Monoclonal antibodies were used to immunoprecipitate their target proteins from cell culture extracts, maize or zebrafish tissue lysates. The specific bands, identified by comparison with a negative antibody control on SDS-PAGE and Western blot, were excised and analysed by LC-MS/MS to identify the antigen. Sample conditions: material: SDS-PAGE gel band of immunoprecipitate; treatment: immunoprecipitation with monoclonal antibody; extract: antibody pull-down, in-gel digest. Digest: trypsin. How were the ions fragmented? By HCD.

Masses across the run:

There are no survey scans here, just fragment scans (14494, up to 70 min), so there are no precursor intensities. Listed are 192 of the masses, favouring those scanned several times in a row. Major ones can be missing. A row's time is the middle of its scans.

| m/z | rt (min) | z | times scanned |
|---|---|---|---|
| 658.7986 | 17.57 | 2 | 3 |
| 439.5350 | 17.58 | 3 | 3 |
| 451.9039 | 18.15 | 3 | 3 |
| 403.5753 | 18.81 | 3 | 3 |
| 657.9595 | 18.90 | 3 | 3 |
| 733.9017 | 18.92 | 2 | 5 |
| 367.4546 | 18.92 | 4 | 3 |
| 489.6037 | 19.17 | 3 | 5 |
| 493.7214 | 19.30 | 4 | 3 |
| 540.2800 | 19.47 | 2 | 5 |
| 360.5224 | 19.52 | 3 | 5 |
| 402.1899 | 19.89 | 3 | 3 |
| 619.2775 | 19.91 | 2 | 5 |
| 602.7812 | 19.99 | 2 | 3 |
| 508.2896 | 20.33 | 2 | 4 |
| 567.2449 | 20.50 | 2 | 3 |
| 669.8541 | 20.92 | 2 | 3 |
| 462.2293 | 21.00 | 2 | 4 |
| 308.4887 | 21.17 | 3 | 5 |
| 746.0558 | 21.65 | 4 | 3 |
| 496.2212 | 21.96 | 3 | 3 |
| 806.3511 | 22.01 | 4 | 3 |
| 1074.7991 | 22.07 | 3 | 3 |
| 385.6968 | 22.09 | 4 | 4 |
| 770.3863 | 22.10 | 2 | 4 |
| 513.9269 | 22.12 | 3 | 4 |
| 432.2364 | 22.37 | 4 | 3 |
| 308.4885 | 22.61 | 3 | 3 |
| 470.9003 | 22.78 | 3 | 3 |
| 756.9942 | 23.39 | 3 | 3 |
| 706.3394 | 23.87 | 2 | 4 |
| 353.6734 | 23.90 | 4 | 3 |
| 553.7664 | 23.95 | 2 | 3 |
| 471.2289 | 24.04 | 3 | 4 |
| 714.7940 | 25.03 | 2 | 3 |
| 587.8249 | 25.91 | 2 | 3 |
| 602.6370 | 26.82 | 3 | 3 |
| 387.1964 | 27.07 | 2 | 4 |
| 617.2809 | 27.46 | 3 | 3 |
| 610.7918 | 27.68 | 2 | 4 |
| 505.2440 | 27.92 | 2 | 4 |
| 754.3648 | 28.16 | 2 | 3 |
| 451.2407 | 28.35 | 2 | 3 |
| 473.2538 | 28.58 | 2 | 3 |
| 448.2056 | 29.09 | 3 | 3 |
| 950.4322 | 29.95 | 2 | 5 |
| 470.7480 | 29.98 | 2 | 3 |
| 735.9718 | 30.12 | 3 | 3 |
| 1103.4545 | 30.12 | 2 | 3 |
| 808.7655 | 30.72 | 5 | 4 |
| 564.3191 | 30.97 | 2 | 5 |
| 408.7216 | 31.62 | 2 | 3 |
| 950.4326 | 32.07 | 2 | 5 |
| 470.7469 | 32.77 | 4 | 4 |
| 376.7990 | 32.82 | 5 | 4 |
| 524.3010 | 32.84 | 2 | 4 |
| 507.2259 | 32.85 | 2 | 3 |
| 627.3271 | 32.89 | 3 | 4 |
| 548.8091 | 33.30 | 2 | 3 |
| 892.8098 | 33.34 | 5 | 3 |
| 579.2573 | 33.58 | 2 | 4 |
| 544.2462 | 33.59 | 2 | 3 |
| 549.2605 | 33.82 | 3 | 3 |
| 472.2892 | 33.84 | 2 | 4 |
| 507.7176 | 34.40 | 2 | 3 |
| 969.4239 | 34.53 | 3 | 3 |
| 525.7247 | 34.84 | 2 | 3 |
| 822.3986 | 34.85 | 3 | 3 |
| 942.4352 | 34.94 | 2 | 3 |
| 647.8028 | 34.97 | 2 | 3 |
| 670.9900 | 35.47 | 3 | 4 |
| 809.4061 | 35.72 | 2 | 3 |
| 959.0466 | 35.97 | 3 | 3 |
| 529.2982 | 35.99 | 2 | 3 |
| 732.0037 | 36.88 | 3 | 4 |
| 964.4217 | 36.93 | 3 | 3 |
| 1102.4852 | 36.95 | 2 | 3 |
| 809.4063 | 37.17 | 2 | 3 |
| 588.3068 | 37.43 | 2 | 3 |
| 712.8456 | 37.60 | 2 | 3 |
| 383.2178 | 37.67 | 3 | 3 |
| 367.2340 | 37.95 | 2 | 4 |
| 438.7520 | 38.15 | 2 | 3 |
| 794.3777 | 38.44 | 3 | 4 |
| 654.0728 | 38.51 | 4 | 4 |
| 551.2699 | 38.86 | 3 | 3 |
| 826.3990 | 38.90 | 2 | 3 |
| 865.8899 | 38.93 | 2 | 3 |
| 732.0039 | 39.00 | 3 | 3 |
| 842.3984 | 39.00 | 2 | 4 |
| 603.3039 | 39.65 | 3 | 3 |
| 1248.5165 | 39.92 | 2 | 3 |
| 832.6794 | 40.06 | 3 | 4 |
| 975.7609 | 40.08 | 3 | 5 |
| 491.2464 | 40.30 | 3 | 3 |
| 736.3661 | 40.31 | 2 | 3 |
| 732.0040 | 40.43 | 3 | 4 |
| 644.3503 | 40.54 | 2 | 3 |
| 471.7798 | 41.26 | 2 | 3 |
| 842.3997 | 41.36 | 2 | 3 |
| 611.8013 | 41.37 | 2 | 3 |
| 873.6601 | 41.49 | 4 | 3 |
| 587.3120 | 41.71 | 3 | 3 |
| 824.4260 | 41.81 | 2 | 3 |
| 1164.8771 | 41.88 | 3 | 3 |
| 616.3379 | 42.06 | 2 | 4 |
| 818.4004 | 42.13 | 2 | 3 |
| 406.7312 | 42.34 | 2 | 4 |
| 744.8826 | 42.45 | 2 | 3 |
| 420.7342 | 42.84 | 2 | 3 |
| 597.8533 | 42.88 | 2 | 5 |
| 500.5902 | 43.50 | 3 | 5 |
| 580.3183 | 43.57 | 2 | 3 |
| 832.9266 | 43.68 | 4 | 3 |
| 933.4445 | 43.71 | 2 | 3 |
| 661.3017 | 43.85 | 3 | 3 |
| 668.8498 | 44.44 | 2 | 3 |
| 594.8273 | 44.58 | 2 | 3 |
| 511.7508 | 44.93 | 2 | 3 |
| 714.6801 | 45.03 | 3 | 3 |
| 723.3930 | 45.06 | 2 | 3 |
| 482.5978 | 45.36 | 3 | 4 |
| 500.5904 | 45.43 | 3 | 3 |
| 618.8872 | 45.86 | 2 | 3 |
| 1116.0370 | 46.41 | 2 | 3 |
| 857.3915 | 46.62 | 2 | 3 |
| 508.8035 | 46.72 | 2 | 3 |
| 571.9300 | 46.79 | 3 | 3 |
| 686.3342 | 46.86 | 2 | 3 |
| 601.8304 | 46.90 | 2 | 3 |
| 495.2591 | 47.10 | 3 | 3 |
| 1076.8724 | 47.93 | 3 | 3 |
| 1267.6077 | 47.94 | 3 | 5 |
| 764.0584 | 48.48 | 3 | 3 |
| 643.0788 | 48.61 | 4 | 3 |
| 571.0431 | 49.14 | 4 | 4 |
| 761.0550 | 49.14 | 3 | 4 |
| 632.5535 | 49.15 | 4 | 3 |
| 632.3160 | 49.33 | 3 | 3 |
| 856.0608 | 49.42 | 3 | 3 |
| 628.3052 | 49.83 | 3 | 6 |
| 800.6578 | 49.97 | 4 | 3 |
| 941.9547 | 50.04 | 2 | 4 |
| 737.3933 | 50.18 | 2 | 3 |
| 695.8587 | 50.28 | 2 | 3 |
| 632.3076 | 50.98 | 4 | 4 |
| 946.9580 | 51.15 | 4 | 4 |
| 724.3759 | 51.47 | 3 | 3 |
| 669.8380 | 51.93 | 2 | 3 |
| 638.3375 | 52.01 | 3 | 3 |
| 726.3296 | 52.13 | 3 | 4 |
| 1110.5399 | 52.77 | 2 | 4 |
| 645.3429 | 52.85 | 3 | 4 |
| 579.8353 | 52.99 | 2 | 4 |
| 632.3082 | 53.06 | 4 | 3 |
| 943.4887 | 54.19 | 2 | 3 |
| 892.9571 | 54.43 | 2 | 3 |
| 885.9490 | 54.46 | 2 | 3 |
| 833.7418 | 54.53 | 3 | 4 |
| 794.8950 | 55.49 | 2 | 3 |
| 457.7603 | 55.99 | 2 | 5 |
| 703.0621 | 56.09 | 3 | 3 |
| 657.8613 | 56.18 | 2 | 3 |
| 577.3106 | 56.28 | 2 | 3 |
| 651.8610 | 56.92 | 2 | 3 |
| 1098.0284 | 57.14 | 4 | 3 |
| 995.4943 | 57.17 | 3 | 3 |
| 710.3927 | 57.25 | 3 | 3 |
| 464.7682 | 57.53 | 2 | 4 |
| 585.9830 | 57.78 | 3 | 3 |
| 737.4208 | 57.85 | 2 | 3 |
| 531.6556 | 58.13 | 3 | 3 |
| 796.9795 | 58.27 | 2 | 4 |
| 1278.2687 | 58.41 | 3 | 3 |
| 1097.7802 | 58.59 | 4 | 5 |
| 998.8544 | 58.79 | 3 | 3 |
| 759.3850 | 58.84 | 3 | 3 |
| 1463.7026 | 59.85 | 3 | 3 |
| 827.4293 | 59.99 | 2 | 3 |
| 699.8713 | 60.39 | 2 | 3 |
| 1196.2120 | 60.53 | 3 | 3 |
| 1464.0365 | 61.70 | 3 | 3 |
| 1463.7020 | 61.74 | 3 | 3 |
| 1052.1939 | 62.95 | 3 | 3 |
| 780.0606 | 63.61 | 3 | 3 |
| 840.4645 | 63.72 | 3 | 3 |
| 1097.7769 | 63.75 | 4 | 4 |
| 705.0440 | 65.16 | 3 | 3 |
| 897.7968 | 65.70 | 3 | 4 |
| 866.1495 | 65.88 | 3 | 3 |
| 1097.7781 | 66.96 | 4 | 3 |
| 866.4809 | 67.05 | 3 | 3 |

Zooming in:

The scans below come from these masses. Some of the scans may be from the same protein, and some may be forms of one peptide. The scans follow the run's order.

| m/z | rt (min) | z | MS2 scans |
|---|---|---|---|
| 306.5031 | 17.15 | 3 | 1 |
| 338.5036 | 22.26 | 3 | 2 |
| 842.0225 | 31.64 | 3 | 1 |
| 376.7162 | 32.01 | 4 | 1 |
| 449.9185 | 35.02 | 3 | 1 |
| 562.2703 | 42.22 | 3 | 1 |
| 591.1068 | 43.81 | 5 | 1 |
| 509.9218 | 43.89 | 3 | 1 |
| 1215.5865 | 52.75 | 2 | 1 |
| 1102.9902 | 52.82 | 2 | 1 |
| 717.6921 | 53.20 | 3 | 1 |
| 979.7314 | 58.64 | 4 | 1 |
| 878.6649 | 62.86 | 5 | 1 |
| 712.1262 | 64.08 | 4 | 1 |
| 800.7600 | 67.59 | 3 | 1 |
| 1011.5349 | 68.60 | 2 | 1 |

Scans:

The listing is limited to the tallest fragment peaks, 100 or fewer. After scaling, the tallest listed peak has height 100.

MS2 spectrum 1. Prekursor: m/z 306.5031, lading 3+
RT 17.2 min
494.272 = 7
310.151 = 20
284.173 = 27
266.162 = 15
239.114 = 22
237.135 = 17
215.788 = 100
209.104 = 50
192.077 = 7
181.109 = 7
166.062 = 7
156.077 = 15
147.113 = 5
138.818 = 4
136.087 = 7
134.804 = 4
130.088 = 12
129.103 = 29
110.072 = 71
Top hit: AHTPQVHK
Reliability: probable
Next best: none in contention
Protein: Large ribosomal subunit protein uL30m (MRPL30, Q8TCC3, Homo sapiens)
Matched peaks: immonium H (110.072) | y1-H2O+ (129.103) | y1-NH3+ (130.088) | y1+ (147.113) | a2+ (181.109) | b2+ (209.104) | int VH (237.135) | int HT (239.114) | y2-H2O+ (266.162) | y2+ (284.173) | b3+ (310.151) | y4-NH3+ (494.272)

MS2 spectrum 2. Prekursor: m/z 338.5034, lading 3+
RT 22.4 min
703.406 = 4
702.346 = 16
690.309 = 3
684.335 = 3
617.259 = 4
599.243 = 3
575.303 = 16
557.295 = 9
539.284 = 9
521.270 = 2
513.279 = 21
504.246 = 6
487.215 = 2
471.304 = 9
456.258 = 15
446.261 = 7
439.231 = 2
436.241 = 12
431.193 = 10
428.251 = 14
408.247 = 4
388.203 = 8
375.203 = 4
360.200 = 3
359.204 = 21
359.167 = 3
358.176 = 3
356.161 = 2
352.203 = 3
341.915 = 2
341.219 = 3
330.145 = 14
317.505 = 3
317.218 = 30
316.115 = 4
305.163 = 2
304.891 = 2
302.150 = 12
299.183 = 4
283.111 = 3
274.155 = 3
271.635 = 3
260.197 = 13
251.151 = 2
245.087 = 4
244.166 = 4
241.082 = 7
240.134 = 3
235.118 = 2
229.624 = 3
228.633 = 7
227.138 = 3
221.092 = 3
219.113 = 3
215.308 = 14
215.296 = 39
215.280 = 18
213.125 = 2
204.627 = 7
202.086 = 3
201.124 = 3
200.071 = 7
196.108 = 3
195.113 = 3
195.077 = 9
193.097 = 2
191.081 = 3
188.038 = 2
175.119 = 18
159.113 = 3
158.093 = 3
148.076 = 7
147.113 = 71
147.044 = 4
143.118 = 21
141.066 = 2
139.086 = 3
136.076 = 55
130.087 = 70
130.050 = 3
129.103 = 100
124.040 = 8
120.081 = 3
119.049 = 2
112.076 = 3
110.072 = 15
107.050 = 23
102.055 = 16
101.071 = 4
Top hit: M(+15.99)YKEEGLK
Reliability: confident
Next best: none in contention
Protein: Solute carrier family 25 member 3 (SLC25A3, Q00325, Homo sapiens)
Matched peaks: immonium E (102.055) | y1-H2O+ (129.103) | y1-NH3+ (130.087) | immonium Y (136.076) | y1+ (147.113) | y3++ (159.113) | y2+ (260.197) | a2+ (283.111) | int EEG (316.115) | y3+ (317.218) | y6++ (352.203) | b3-CH4SO+ (375.203) | y4-H2O+ (428.251) | y4+ (446.261) | b4-CH4SO+ (504.246) | y5-H2O+ (557.295) | y5+ (575.303) | b6-CH4SO+ (690.309) | y6+ (703.406)

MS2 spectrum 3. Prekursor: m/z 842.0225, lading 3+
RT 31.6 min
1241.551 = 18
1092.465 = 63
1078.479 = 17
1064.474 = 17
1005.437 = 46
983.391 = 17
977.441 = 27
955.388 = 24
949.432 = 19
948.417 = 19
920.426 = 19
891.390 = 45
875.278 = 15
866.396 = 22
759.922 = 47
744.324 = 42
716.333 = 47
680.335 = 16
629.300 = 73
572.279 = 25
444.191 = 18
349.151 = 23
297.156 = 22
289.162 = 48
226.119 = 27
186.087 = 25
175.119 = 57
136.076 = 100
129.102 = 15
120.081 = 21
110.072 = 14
Top hit: QDHPSSM(+15.99)GVYGQESGGFS(+27.99)GPGENR
Reliability: unlikely
Next best: none in contention
Protein: RNA-binding protein EWS (EWSR1, Q01844, Homo sapiens), if the peptide is right
Matched peaks: immonium H (110.072) | immonium F (120.081) | immonium Y (136.076) | y1+ (175.119) | int GQ (186.087) | y2+ (289.162) | int YGQ (349.151) | y5+ (572.279) | y6+ (629.300) | y7+ (744.324) | y8+ (891.390) | y9+ (948.417) | b9+ (955.388) | y10+ (1005.437) | y11+ (1092.465)

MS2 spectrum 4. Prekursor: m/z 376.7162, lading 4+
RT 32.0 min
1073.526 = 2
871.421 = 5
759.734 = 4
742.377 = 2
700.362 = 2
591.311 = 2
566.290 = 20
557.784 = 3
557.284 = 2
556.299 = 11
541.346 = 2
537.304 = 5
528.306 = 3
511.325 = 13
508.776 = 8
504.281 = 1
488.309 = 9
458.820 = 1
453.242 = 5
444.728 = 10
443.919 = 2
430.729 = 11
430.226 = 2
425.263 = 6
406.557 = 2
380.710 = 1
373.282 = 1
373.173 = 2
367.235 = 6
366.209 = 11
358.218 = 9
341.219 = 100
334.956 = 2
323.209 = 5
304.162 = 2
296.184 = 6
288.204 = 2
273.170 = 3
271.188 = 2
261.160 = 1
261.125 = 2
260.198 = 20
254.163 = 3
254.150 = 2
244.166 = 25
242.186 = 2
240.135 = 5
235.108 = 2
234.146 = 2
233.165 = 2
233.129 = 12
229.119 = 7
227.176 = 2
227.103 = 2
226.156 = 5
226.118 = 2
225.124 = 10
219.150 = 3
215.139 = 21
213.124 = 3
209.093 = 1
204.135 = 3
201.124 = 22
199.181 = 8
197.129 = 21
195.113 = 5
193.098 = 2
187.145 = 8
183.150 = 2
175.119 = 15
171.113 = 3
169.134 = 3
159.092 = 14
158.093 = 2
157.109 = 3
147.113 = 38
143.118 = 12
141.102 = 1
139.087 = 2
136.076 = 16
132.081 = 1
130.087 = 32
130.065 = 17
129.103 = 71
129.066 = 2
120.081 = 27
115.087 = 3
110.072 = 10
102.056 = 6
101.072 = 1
Top hit: RRPYWEKDIIK
Reliability: confident
Next best: none in contention
Protein: Large ribosomal subunit protein uL30m (MRPL30, Q8TCC3, Homo sapiens)
Matched peaks: immonium E (102.056) | y1-H2O+ (129.103) | y1-NH3+ (130.087) | immonium Y (136.076) | y1+ (147.113) | b2++ (157.109) | immonium W (159.092) | y3++ (187.145) | y2-H2O+ (242.186) | y2+ (260.198) | b2-NH3+ (296.184) | int EKD (373.173) | y3+ (373.282) | b6++ (444.728) | y4+ (488.309) | b7++ (508.776) | b4-NH3+ (556.299) | b8-H2O++ (557.284) | b8++ (566.290) | b5-NH3+ (742.377) | b6-NH3+ (871.421)

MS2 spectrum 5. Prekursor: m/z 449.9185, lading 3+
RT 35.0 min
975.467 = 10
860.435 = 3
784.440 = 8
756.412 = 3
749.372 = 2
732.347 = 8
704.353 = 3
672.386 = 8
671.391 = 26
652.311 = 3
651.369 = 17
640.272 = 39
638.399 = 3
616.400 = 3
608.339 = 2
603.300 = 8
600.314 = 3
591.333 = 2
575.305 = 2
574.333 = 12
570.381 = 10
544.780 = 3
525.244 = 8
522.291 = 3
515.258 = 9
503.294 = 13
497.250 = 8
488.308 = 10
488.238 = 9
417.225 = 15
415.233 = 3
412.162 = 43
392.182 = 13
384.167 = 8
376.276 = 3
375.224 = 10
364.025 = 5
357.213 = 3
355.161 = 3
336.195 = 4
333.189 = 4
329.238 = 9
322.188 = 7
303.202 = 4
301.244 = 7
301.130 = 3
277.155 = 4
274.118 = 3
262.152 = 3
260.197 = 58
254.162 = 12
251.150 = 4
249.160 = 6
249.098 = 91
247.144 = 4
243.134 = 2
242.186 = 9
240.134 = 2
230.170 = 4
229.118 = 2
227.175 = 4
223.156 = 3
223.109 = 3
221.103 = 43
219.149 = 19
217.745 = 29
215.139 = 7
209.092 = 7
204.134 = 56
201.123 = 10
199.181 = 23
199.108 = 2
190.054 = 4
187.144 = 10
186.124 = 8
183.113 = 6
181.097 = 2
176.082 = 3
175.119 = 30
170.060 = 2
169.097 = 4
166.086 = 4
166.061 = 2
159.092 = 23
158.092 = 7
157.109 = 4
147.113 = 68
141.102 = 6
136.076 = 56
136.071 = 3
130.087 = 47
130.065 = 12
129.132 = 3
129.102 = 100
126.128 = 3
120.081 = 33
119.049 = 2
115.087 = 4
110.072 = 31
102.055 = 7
Against scan 4, this peptide measures about 156.10 Da lighter. The peaks in common include that scan's y1+, y2+, y3++ and y4+. Shifted by that mass, divided by the ion's charge: that scan's b8++ to 488.238 (b7++ here).
Top hit: RPYWEKDIIK
Reliability: confident
Next best: none in contention
Protein: Large ribosomal subunit protein uL30m (MRPL30, Q8TCC3, Homo sapiens)
Matched peaks: immonium E (102.055) | y1-H2O+ (129.102) | y1-NH3+ (130.087) | immonium Y (136.076) | y1+ (147.113) | immonium W (159.092) | y3++ (187.144) | y2-H2O+ (242.186) | b2+ (254.162) | y2+ (260.197) | int KDI (357.213) | b3+ (417.225) | b7++ (488.238) | y4+ (488.308) | b8++ (544.780) | a4+ (575.305) | b4+ (603.300) | y5+ (616.400) | a5+ (704.353) | b5+ (732.347) | b6+ (860.435) | b7+ (975.467)

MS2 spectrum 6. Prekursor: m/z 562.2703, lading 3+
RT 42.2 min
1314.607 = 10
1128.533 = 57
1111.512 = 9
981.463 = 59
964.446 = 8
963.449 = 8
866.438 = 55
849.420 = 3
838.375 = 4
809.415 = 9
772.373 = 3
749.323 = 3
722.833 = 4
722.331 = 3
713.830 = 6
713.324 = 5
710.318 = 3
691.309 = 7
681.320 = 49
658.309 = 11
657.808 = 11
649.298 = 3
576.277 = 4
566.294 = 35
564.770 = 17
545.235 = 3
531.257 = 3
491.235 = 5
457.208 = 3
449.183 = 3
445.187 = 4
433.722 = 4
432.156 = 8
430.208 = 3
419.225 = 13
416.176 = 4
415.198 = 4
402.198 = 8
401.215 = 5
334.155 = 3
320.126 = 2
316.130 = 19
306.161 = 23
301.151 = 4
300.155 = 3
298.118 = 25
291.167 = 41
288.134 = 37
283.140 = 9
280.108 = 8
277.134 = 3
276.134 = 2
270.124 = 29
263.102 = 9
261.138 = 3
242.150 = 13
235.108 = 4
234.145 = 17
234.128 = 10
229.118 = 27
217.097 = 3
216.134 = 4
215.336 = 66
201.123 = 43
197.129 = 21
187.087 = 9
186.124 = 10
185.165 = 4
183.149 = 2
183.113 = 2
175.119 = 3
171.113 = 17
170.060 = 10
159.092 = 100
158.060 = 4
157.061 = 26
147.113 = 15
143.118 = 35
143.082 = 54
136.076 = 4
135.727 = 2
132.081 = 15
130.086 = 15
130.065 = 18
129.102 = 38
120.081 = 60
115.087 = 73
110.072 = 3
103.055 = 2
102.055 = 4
Top hit: AAVEWFDGKDFQGSK
Reliability: confident
Next best: none in contention
Protein: RNA-binding protein EWS (EWSR1, Q01844, Homo sapiens)
Matched peaks: immonium E (102.055) | a2+ (115.087) | immonium F (120.081) | y1-H2O+ (129.102) | y1-NH3+ (130.086) | b2+ (143.082) | int AV-CO (143.118) | y1+ (147.113) | immonium W (159.092) | int AV (171.113) | int GK (186.124) | int VE-CO (201.123) | y2-H2O+ (216.134) | int VE (229.118) | y2+ (234.145) | int FD-CO (235.108) | b3+ (242.150) | int FD (263.102) | int FQ (276.134) | int EW-CO (288.134) | y3+ (291.167) | int EW-H2O (298.118) | int AVE (300.155) | int DGK (301.151) | int WF-CO (306.161) | int EW (316.130) | int FDG (320.126) | int WF (334.155) | y4-H2O+ (401.215) | y4-NH3+ (402.198) | int VEW (415.198) | int DGKD (416.176) | y4+ (419.225) | y8++ (433.722) | int WFD (449.183) | y9++ (491.235) | y10++ (564.770) | y5+ (566.294) | y11-NH3++ (649.298) | y11++ (657.808) | y11++ isotope (658.309) | y6+ (681.320) | y12-H2O++ (713.324) | y12-H2O++ isotope (713.830) | y12++ (722.331) | y12++ isotope (722.833) | y7+ (809.415) | y8+ (866.438) | y9-H2O+ (963.449) | y9-NH3+ (964.446) | y9+ (981.463) | y10-NH3+ (1111.512) | y10+ (1128.533) | y11+ (1314.607)

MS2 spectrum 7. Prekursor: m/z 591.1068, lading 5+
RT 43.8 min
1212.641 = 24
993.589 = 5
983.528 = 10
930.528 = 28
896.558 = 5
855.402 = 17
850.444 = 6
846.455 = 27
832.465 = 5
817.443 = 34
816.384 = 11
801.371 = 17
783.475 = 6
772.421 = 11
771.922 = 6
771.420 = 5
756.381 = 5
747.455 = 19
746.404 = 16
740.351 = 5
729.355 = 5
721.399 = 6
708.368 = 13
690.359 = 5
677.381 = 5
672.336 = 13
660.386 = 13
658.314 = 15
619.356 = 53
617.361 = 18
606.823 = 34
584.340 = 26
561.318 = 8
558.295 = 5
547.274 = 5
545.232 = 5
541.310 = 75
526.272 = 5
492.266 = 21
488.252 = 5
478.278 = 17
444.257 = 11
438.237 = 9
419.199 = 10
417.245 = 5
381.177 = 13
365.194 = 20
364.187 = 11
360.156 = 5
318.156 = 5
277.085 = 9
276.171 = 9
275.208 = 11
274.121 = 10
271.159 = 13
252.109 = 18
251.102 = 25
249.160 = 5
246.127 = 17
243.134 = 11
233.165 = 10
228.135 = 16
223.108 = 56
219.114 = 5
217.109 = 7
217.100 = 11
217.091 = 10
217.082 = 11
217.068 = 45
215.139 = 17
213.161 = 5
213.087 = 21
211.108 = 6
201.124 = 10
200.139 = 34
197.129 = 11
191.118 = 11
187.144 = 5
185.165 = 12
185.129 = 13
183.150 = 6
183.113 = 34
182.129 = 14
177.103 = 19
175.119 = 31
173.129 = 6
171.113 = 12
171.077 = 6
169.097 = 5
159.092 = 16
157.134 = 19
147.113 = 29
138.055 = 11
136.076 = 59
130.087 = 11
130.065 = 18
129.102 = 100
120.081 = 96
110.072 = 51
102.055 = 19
Top hit: HNLITEM(+15.99)VALNPDFKPPADYKPPATR
Reliability: confident
Next best: none in contention
Protein: Splicing factor 1 (SF1, Q15637, Homo sapiens)
Matched peaks: immonium E (102.055) | immonium H (110.072) | immonium F (120.081) | immonium Y (136.076) | y1+ (175.119) | b2+ (252.109) | y5++ (271.159) | int PDF (360.156) | b3+ (365.194) | int PPAD (381.177) | b7-H2O++ (419.199) | y4+ (444.257) | b4+ (478.278) | int PDFK (488.252) | y5+ (541.310) | y10++ (558.295) | b5-H2O+ (561.318) | y11++ (606.823) | int PPADYK (672.336) | b6-H2O+ (690.359) | b6+ (708.368) | y7+ (832.465) | y15++ (850.444) | b7+ (855.402) | y11+ (1212.641)

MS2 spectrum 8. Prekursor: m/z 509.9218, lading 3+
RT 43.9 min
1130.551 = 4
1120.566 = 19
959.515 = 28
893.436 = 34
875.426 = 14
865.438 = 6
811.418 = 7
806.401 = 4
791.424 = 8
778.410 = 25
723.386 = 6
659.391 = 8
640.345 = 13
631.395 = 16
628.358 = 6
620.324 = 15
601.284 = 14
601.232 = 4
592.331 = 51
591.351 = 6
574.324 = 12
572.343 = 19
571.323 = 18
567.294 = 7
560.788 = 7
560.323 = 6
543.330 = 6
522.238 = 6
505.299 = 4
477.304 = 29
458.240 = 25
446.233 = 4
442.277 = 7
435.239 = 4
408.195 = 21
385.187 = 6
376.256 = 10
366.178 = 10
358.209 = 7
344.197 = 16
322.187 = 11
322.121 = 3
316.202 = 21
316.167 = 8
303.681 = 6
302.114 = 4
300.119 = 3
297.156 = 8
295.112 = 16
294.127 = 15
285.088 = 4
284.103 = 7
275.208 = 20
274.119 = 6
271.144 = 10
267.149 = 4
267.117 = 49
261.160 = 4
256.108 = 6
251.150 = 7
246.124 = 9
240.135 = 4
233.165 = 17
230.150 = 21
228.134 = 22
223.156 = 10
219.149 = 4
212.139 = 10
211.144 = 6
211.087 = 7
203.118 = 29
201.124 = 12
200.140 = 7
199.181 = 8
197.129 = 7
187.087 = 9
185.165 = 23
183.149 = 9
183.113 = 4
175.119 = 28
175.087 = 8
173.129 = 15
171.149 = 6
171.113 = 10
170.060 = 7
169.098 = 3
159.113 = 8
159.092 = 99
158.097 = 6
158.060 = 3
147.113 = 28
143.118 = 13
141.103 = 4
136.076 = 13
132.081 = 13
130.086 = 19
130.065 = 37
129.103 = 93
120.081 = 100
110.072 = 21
Top hit: M(+15.99)FIGGLS(+27.99)WDTTKK
Reliability: probable
Next best: none in contention
Protein: Heterogeneous nuclear ribonucleoprotein D0 (HNRNPD, Q14103, Homo sapiens)
Matched peaks: immonium F (120.081) | y1-H2O+ (129.103) | y1-NH3+ (130.086) | y1+ (147.113) | immonium W (159.092) | int IGG (228.134) | y4-H2O++ (230.150) | a2+ (267.117) | y2+ (275.208) | b2+ (295.112) | b3-CH4SO+ (344.197) | y3+ (376.256) | b3+ (408.195) | b5-CH4SO+ (458.240) | y4+ (477.304) | b5+ (522.238) | y10++ (560.788) | b6-CH4SO+ (571.323) | y5-H2O+ (574.324) | y5+ (592.331) | y6+ (778.410) | y7-H2O+ (875.426) | y7+ (893.436) | y10+ (1120.566)

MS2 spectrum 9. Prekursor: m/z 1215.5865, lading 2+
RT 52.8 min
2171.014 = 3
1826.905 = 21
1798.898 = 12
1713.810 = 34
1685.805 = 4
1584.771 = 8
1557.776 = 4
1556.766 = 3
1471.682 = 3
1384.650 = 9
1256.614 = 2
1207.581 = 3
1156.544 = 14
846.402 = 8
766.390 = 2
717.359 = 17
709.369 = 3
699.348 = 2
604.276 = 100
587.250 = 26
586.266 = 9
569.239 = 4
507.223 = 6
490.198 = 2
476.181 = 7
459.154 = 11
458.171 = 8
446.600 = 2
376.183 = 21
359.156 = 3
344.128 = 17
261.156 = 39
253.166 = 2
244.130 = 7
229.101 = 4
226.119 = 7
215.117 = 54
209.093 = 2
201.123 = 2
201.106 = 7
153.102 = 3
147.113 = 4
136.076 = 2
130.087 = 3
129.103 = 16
Top hit: IREYFGGFGEVESIELPMDNK
Reliability: confident
Next best: none in contention
Protein: Heterogeneous nuclear ribonucleoprotein D0 (HNRNPD, Q14103, Homo sapiens)
Matched peaks: y1-H2O+ (129.103) | y1-NH3+ (130.087) | immonium Y (136.076) | y1+ (147.113) | int PM-CO (201.106) | int SI (201.123) | int PM (229.101) | y2-NH3+ (244.130) | b2-NH3+ (253.166) | y2+ (261.156) | int PMD (344.128) | y3-NH3+ (359.156) | y3+ (376.183) | int PMDN (458.171) | y4-NH3+ (490.198) | y4+ (507.223) | y5-H2O+ (586.266) | y5-NH3+ (587.250) | y5+ (604.276) | y6-H2O+ (699.348) | b5+ (709.369) | y6+ (717.359) | b6+ (766.390) | y7+ (846.402) | b10+ (1156.544) | y11-H2O+ (1256.614) | b12+ (1384.650) | b13+ (1471.682) | a14+ (1556.766) | a14+ isotope (1557.776) | b14+ (1584.771) | b15+ (1713.810) | a16+ (1798.898) | b16+ (1826.905)

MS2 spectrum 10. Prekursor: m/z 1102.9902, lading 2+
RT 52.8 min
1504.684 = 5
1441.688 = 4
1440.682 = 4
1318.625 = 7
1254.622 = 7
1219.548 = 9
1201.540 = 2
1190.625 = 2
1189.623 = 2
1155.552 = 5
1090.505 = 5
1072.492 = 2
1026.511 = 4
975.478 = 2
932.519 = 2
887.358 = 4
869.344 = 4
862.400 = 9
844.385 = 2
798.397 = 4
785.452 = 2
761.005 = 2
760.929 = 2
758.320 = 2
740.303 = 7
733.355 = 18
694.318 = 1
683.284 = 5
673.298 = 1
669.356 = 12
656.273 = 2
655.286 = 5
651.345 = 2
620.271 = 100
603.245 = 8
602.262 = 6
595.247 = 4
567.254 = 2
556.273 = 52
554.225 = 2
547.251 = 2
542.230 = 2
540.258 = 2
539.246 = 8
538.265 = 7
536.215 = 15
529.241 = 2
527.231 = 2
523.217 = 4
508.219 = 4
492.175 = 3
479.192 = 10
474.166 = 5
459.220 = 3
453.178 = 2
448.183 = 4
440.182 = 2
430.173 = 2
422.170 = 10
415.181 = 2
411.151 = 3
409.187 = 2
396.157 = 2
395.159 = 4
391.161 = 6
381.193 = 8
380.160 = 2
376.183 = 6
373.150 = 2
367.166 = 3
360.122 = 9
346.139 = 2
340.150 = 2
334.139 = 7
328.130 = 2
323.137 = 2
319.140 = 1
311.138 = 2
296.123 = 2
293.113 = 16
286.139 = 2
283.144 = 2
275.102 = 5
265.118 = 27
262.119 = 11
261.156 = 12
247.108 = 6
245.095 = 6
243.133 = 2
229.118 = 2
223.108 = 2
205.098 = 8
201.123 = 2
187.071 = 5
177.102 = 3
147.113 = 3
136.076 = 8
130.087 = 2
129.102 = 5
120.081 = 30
Against scan 9, this peptide measures about 225.19 Da lighter. Recurring here: that scan's y1+, y2+ and y3+.
Top hit: EYFGGFGEVES(+27.99)IELPM(+15.99)DNK
Reliability: probable
Next best: none in contention
Protein: Heterogeneous nuclear ribonucleoprotein D0 (HNRNPD, Q14103, Homo sapiens)
Matched peaks: immonium F (120.081) | y1-H2O+ (129.102) | y1-NH3+ (130.087) | immonium Y (136.076) | y1+ (147.113) | int FG-CO (177.102) | int GE (187.071) | int EV-CO (201.123) | int FG (205.098) | int EV (229.118) | int IE (243.133) | int PM(+15.99) (245.095) | y2+ (261.156) | int FGG (262.119) | a2+ (265.118) | b2-H2O+ (275.102) | int YF-CO (283.144) | int GEV (286.139) | b2+ (293.113) | int YF (311.138) | int GGFG (319.140) | int FGE (334.139) | int PM(+15.99)D (360.122) | y3+ (376.183) | int GFGE (391.161) | int FGGF (409.187) | int GEVE (415.181) | b3-H2O+ (422.170) | b3+ (440.182) | y4-CH4SO+ (459.220) | int PM(+15.99)DN (474.166) | b4-H2O+ (479.192) | y4+ (523.217) | b5-H2O+ (536.215) | b5+ (554.225) | y5-CH4SO+ (556.273) | y5-H2O+ (602.262) | y5-NH3+ (603.245) | y5+ (620.271) | y6-CH4SO+ (669.356) | b6-H2O+ (683.284) | y6+ (733.355) | b7-H2O+ (740.303) | b7+ (758.320) | y7-CH4SO+ (798.397) | y7-H2O+ (844.385) | y7+ (862.400) | b8-H2O+ (869.344) | b8+ (887.358) | y8+ (975.478) | y9-CH4SO+ (1026.511) | y9-H2O+ (1072.492) | y9+ (1090.505) | y10-CH4SO+ (1155.552) | y10-H2O+ (1201.540) | y10+ (1219.548) | y11-CH4SO+ (1254.622) | y11+ (1318.625) | y13-CH4SO+ (1440.682) | y13-CH4SO+ isotope (1441.688) | y13+ (1504.684)

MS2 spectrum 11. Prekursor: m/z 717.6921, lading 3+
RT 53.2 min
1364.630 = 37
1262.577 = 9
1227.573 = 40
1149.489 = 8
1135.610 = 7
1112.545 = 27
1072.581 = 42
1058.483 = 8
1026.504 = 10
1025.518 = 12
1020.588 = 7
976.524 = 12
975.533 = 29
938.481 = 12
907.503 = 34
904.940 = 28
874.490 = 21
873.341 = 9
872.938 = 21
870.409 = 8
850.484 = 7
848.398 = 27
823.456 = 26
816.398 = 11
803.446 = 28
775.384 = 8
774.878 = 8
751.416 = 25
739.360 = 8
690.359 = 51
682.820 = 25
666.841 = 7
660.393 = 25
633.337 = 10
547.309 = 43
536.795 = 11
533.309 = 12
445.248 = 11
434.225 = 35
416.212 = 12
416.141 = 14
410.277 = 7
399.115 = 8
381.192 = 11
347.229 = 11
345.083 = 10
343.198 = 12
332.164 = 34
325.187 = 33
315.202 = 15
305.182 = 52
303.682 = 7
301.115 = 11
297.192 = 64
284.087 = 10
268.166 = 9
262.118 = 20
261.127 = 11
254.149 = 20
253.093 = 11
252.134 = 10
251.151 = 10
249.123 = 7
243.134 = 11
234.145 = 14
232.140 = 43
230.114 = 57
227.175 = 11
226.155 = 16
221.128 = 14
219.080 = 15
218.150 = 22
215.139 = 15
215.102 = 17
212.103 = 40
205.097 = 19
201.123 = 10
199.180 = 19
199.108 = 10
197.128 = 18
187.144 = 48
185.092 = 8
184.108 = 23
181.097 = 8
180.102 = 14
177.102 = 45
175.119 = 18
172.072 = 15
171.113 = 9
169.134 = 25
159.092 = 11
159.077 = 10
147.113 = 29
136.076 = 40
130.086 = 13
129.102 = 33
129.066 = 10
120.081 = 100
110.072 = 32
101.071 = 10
Top hit: AGTLIM(+15.99)ALHDSSDYLLESAK
Reliability: confident
Next best: none in contention
Protein: Ceramide synthase 2 (CERS2, Q96G23, Homo sapiens)
Matched peaks: a2+ (101.071) | immonium H (110.072) | b2+ (129.066) | y1-H2O+ (129.102) | y1-NH3+ (130.086) | immonium Y (136.076) | y1+ (147.113) | y2-NH3+ (201.123) | b3-H2O+ (212.103) | y2+ (218.150) | b3+ (230.114) | y3+ (305.182) | a4+ (315.202) | b4-H2O+ (325.187) | int IM(+15.99)A (332.164) | b4+ (343.198) | y4-H2O+ (416.212) | y4+ (434.225) | int LIM(+15.99)A (445.248) | y5+ (547.309) | y6+ (660.393) | y12++ (682.820) | y13++ (739.360) | y14++ (774.878) | y14++ isotope (775.384) | y15-CH4SO++ (816.398) | y7+ (823.456) | y15++ (848.398) | y16-CH4SO++ (872.938) | y16++ (904.940) | y8+ (938.481) | y9+ (1025.518) | y10+ (1112.545) | y11+ (1227.573) | y12+ (1364.630)

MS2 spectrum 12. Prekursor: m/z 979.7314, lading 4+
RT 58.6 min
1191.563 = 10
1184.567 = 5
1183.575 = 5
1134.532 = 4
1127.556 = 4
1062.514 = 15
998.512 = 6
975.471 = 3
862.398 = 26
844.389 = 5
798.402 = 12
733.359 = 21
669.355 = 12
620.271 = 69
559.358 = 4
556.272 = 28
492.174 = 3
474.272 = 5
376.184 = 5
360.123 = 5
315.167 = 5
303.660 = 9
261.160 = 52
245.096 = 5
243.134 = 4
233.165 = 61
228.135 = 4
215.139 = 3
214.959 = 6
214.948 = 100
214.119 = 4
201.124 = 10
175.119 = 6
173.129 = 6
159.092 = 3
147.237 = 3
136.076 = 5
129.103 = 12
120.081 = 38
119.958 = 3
Compared with scan 10, the neutral mass is about 1710.93 Da heavier. Recurring here: scan 10's y3+, y5+, y6+ and y7+.
Top hit: IFVGGLSPDTPEEKIREYFGGFGEVESIELPM(+15.99)DNK
Reliability: probable
Next best: none in contention
Protein: Heterogeneous nuclear ribonucleoprotein D0 (HNRNPD, Q14103, Homo sapiens)
Matched peaks: immonium F (120.081) | y1-H2O+ (129.103) | immonium Y (136.076) | int LS-CO (173.129) | int LS (201.124) | int VGG (214.119) | int IE-CO (215.139) | int GGL (228.135) | a2+ (233.165) | int IE (243.134) | int PM(+15.99) (245.096) | b2+ (261.160) | int GGLS (315.167) | int PM(+15.99)D (360.123) | y3+ (376.184) | b5+ (474.272) | y5-CH4SO+ (556.272) | y5+ (620.271) | y6-CH4SO+ (669.355) | y6+ (733.359) | y7-CH4SO+ (798.402) | y7-H2O+ (844.389) | y7+ (862.398) | y9-CH4SO+ (998.512) | y9+ (1062.514) | y10-CH4SO+ (1127.556) | y10+ (1191.563)

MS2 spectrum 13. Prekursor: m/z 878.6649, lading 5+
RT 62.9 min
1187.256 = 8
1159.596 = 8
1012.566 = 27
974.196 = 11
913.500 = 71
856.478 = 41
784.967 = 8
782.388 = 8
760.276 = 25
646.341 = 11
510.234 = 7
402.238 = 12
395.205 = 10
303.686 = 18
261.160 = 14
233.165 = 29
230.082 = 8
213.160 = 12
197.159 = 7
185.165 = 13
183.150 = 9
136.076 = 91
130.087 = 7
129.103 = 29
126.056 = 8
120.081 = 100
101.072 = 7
Top hit: none found

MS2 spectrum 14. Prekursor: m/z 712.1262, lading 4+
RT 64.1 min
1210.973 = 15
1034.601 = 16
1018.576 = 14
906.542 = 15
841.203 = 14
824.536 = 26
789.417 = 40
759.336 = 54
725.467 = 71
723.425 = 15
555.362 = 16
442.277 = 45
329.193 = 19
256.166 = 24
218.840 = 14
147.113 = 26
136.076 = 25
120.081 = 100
Top hit: VSDKVM(+15.99)IPQDEYPEINFVGLLIGPR
Reliability: probable
Next best: none in contention
Protein: Splicing factor 1 (SF1, Q15637, Homo sapiens)
Matched peaks: immonium F (120.081) | immonium Y (136.076) | y3+ (329.193) | y4+ (442.277) | y5+ (555.362) | y7+ (725.467) | b7+ (789.417) | y8+ (824.536)

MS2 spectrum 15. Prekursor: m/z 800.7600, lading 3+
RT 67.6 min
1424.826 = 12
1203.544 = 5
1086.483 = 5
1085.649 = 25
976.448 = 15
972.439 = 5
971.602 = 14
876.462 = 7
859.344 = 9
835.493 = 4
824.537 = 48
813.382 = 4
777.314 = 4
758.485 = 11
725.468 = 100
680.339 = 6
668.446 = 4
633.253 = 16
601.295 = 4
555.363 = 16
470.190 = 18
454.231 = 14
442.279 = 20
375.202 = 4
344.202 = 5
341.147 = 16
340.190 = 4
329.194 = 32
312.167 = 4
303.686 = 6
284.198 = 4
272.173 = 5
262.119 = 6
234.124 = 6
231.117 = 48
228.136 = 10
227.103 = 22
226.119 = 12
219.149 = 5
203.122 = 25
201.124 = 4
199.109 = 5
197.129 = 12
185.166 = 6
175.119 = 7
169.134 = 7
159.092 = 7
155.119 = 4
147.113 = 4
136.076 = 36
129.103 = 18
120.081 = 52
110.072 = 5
Against scan 14, this peptide measures about 445.22 Da lighter. Shared peaks include that scan's y3+, y4+, y5+, y7+ and y8+. Shifted by that mass: that scan's b7+ to 344.202 (b3+ here).
Top hit: VMIPQDEYPEINFVGLLIGPR
Reliability: confident
Next best: none in contention
Protein: Splicing factor 1 (SF1, Q15637, Homo sapiens)
Matched peaks: immonium F (120.081) | immonium Y (136.076) | y1+ (175.119) | int PE-CO (199.109) | a2+ (203.122) | int PQ (226.119) | int PE (227.103) | int IN (228.136) | b2+ (231.117) | int NF-CO (234.124) | int NF (262.119) | y2+ (272.173) | int GLL (284.198) | y3-NH3+ (312.167) | y3+ (329.194) | int PEI (340.190) | int PQD (341.147) | b3+ (344.202) | int INF (375.202) | y4+ (442.279) | int IPQD (454.231) | int PQDE (470.190) | y5+ (555.363) | int PEINF (601.295) | int PQDEY (633.253) | y6+ (668.446) | y7+ (725.468) | b7+ (813.382) | y8+ (824.537) | y9+ (971.602) | b8+ (976.448) | y10+ (1085.649) | y13+ (1424.826)

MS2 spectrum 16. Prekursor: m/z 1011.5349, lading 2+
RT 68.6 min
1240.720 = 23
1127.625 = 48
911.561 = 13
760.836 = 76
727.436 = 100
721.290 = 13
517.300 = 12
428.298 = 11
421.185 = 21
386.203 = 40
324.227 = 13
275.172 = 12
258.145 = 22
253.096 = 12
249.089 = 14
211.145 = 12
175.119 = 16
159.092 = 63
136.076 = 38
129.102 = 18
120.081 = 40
Top hit: SFWM(+15.99)TLLTDALPLLEQK
Reliability: probable
Next best: none in contention
Protein: Nuclear pore complex protein Nup85 (NUP85, Q9BW27, Homo sapiens)
Matched peaks: immonium F (120.081) | y1-H2O+ (129.102) | immonium W (159.092) | int LP (211.145) | int M(+15.99)T (249.089) | y2-NH3+ (258.145) | y2+ (275.172) | int LPL (324.227) | y3-H2O+ (386.203) | b3+ (421.185) | y4+ (517.300) | y6+ (727.436) | y8+ (911.561) | y10+ (1127.625) | y11+ (1240.720)

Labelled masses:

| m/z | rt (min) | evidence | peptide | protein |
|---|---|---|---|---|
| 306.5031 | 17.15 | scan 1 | AHTPQVHK | MRPL30 |
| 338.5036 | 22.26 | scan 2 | M(+15.99)YKEEGLK | SLC25A3 |
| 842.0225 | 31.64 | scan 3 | QDHPSSM(+15.99)GVYGQESGGFS(+27.99)GPGENR (only a guess) | EWSR1, if the peptide is right |
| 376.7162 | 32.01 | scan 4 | RRPYWEKDIIK | MRPL30 |
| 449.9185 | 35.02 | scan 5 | RPYWEKDIIK | MRPL30 |
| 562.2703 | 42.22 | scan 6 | AAVEWFDGKDFQGSK | EWSR1 |
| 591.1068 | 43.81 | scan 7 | HNLITEM(+15.99)VALNPDFKPPADYKPPATR | SF1 |
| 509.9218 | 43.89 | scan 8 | M(+15.99)FIGGLS(+27.99)WDTTKK | HNRNPD |
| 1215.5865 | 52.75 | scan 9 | IREYFGGFGEVESIELPMDNK | HNRNPD |
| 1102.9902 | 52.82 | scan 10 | EYFGGFGEVES(+27.99)IELPM(+15.99)DNK | HNRNPD |
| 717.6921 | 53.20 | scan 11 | AGTLIM(+15.99)ALHDSSDYLLESAK | CERS2 |
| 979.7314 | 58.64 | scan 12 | IFVGGLSPDTPEEKIREYFGGFGEVESIELPM(+15.99)DNK | HNRNPD |
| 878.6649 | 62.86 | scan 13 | no label | - |
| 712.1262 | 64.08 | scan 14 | VSDKVM(+15.99)IPQDEYPEINFVGLLIGPR | SF1 |
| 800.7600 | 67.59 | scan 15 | VMIPQDEYPEINFVGLLIGPR | SF1 |
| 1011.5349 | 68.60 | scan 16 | SFWM(+15.99)TLLTDALPLLEQK | NUP85 |

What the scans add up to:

- Scans 1, 4 and 5: 3 peptides of Large ribosomal subunit protein uL30m (MRPL30, Q8TCC3, Homo sapiens). These scans cover residues 77-87 and 94-101 of its 161 residues.
- Scans 7, 14 and 15: 3 peptides of Splicing factor 1 (SF1, Q15637, Homo sapiens). These scans cover residues 110-160 of its 639 residues.
- Scans 8, 9, 10 and 12: 4 peptides of Heterogeneous nuclear ribonucleoprotein D0 (HNRNPD, Q14103, Homo sapiens). These scans cover residues 99-111 and 184-218 of its 355 residues.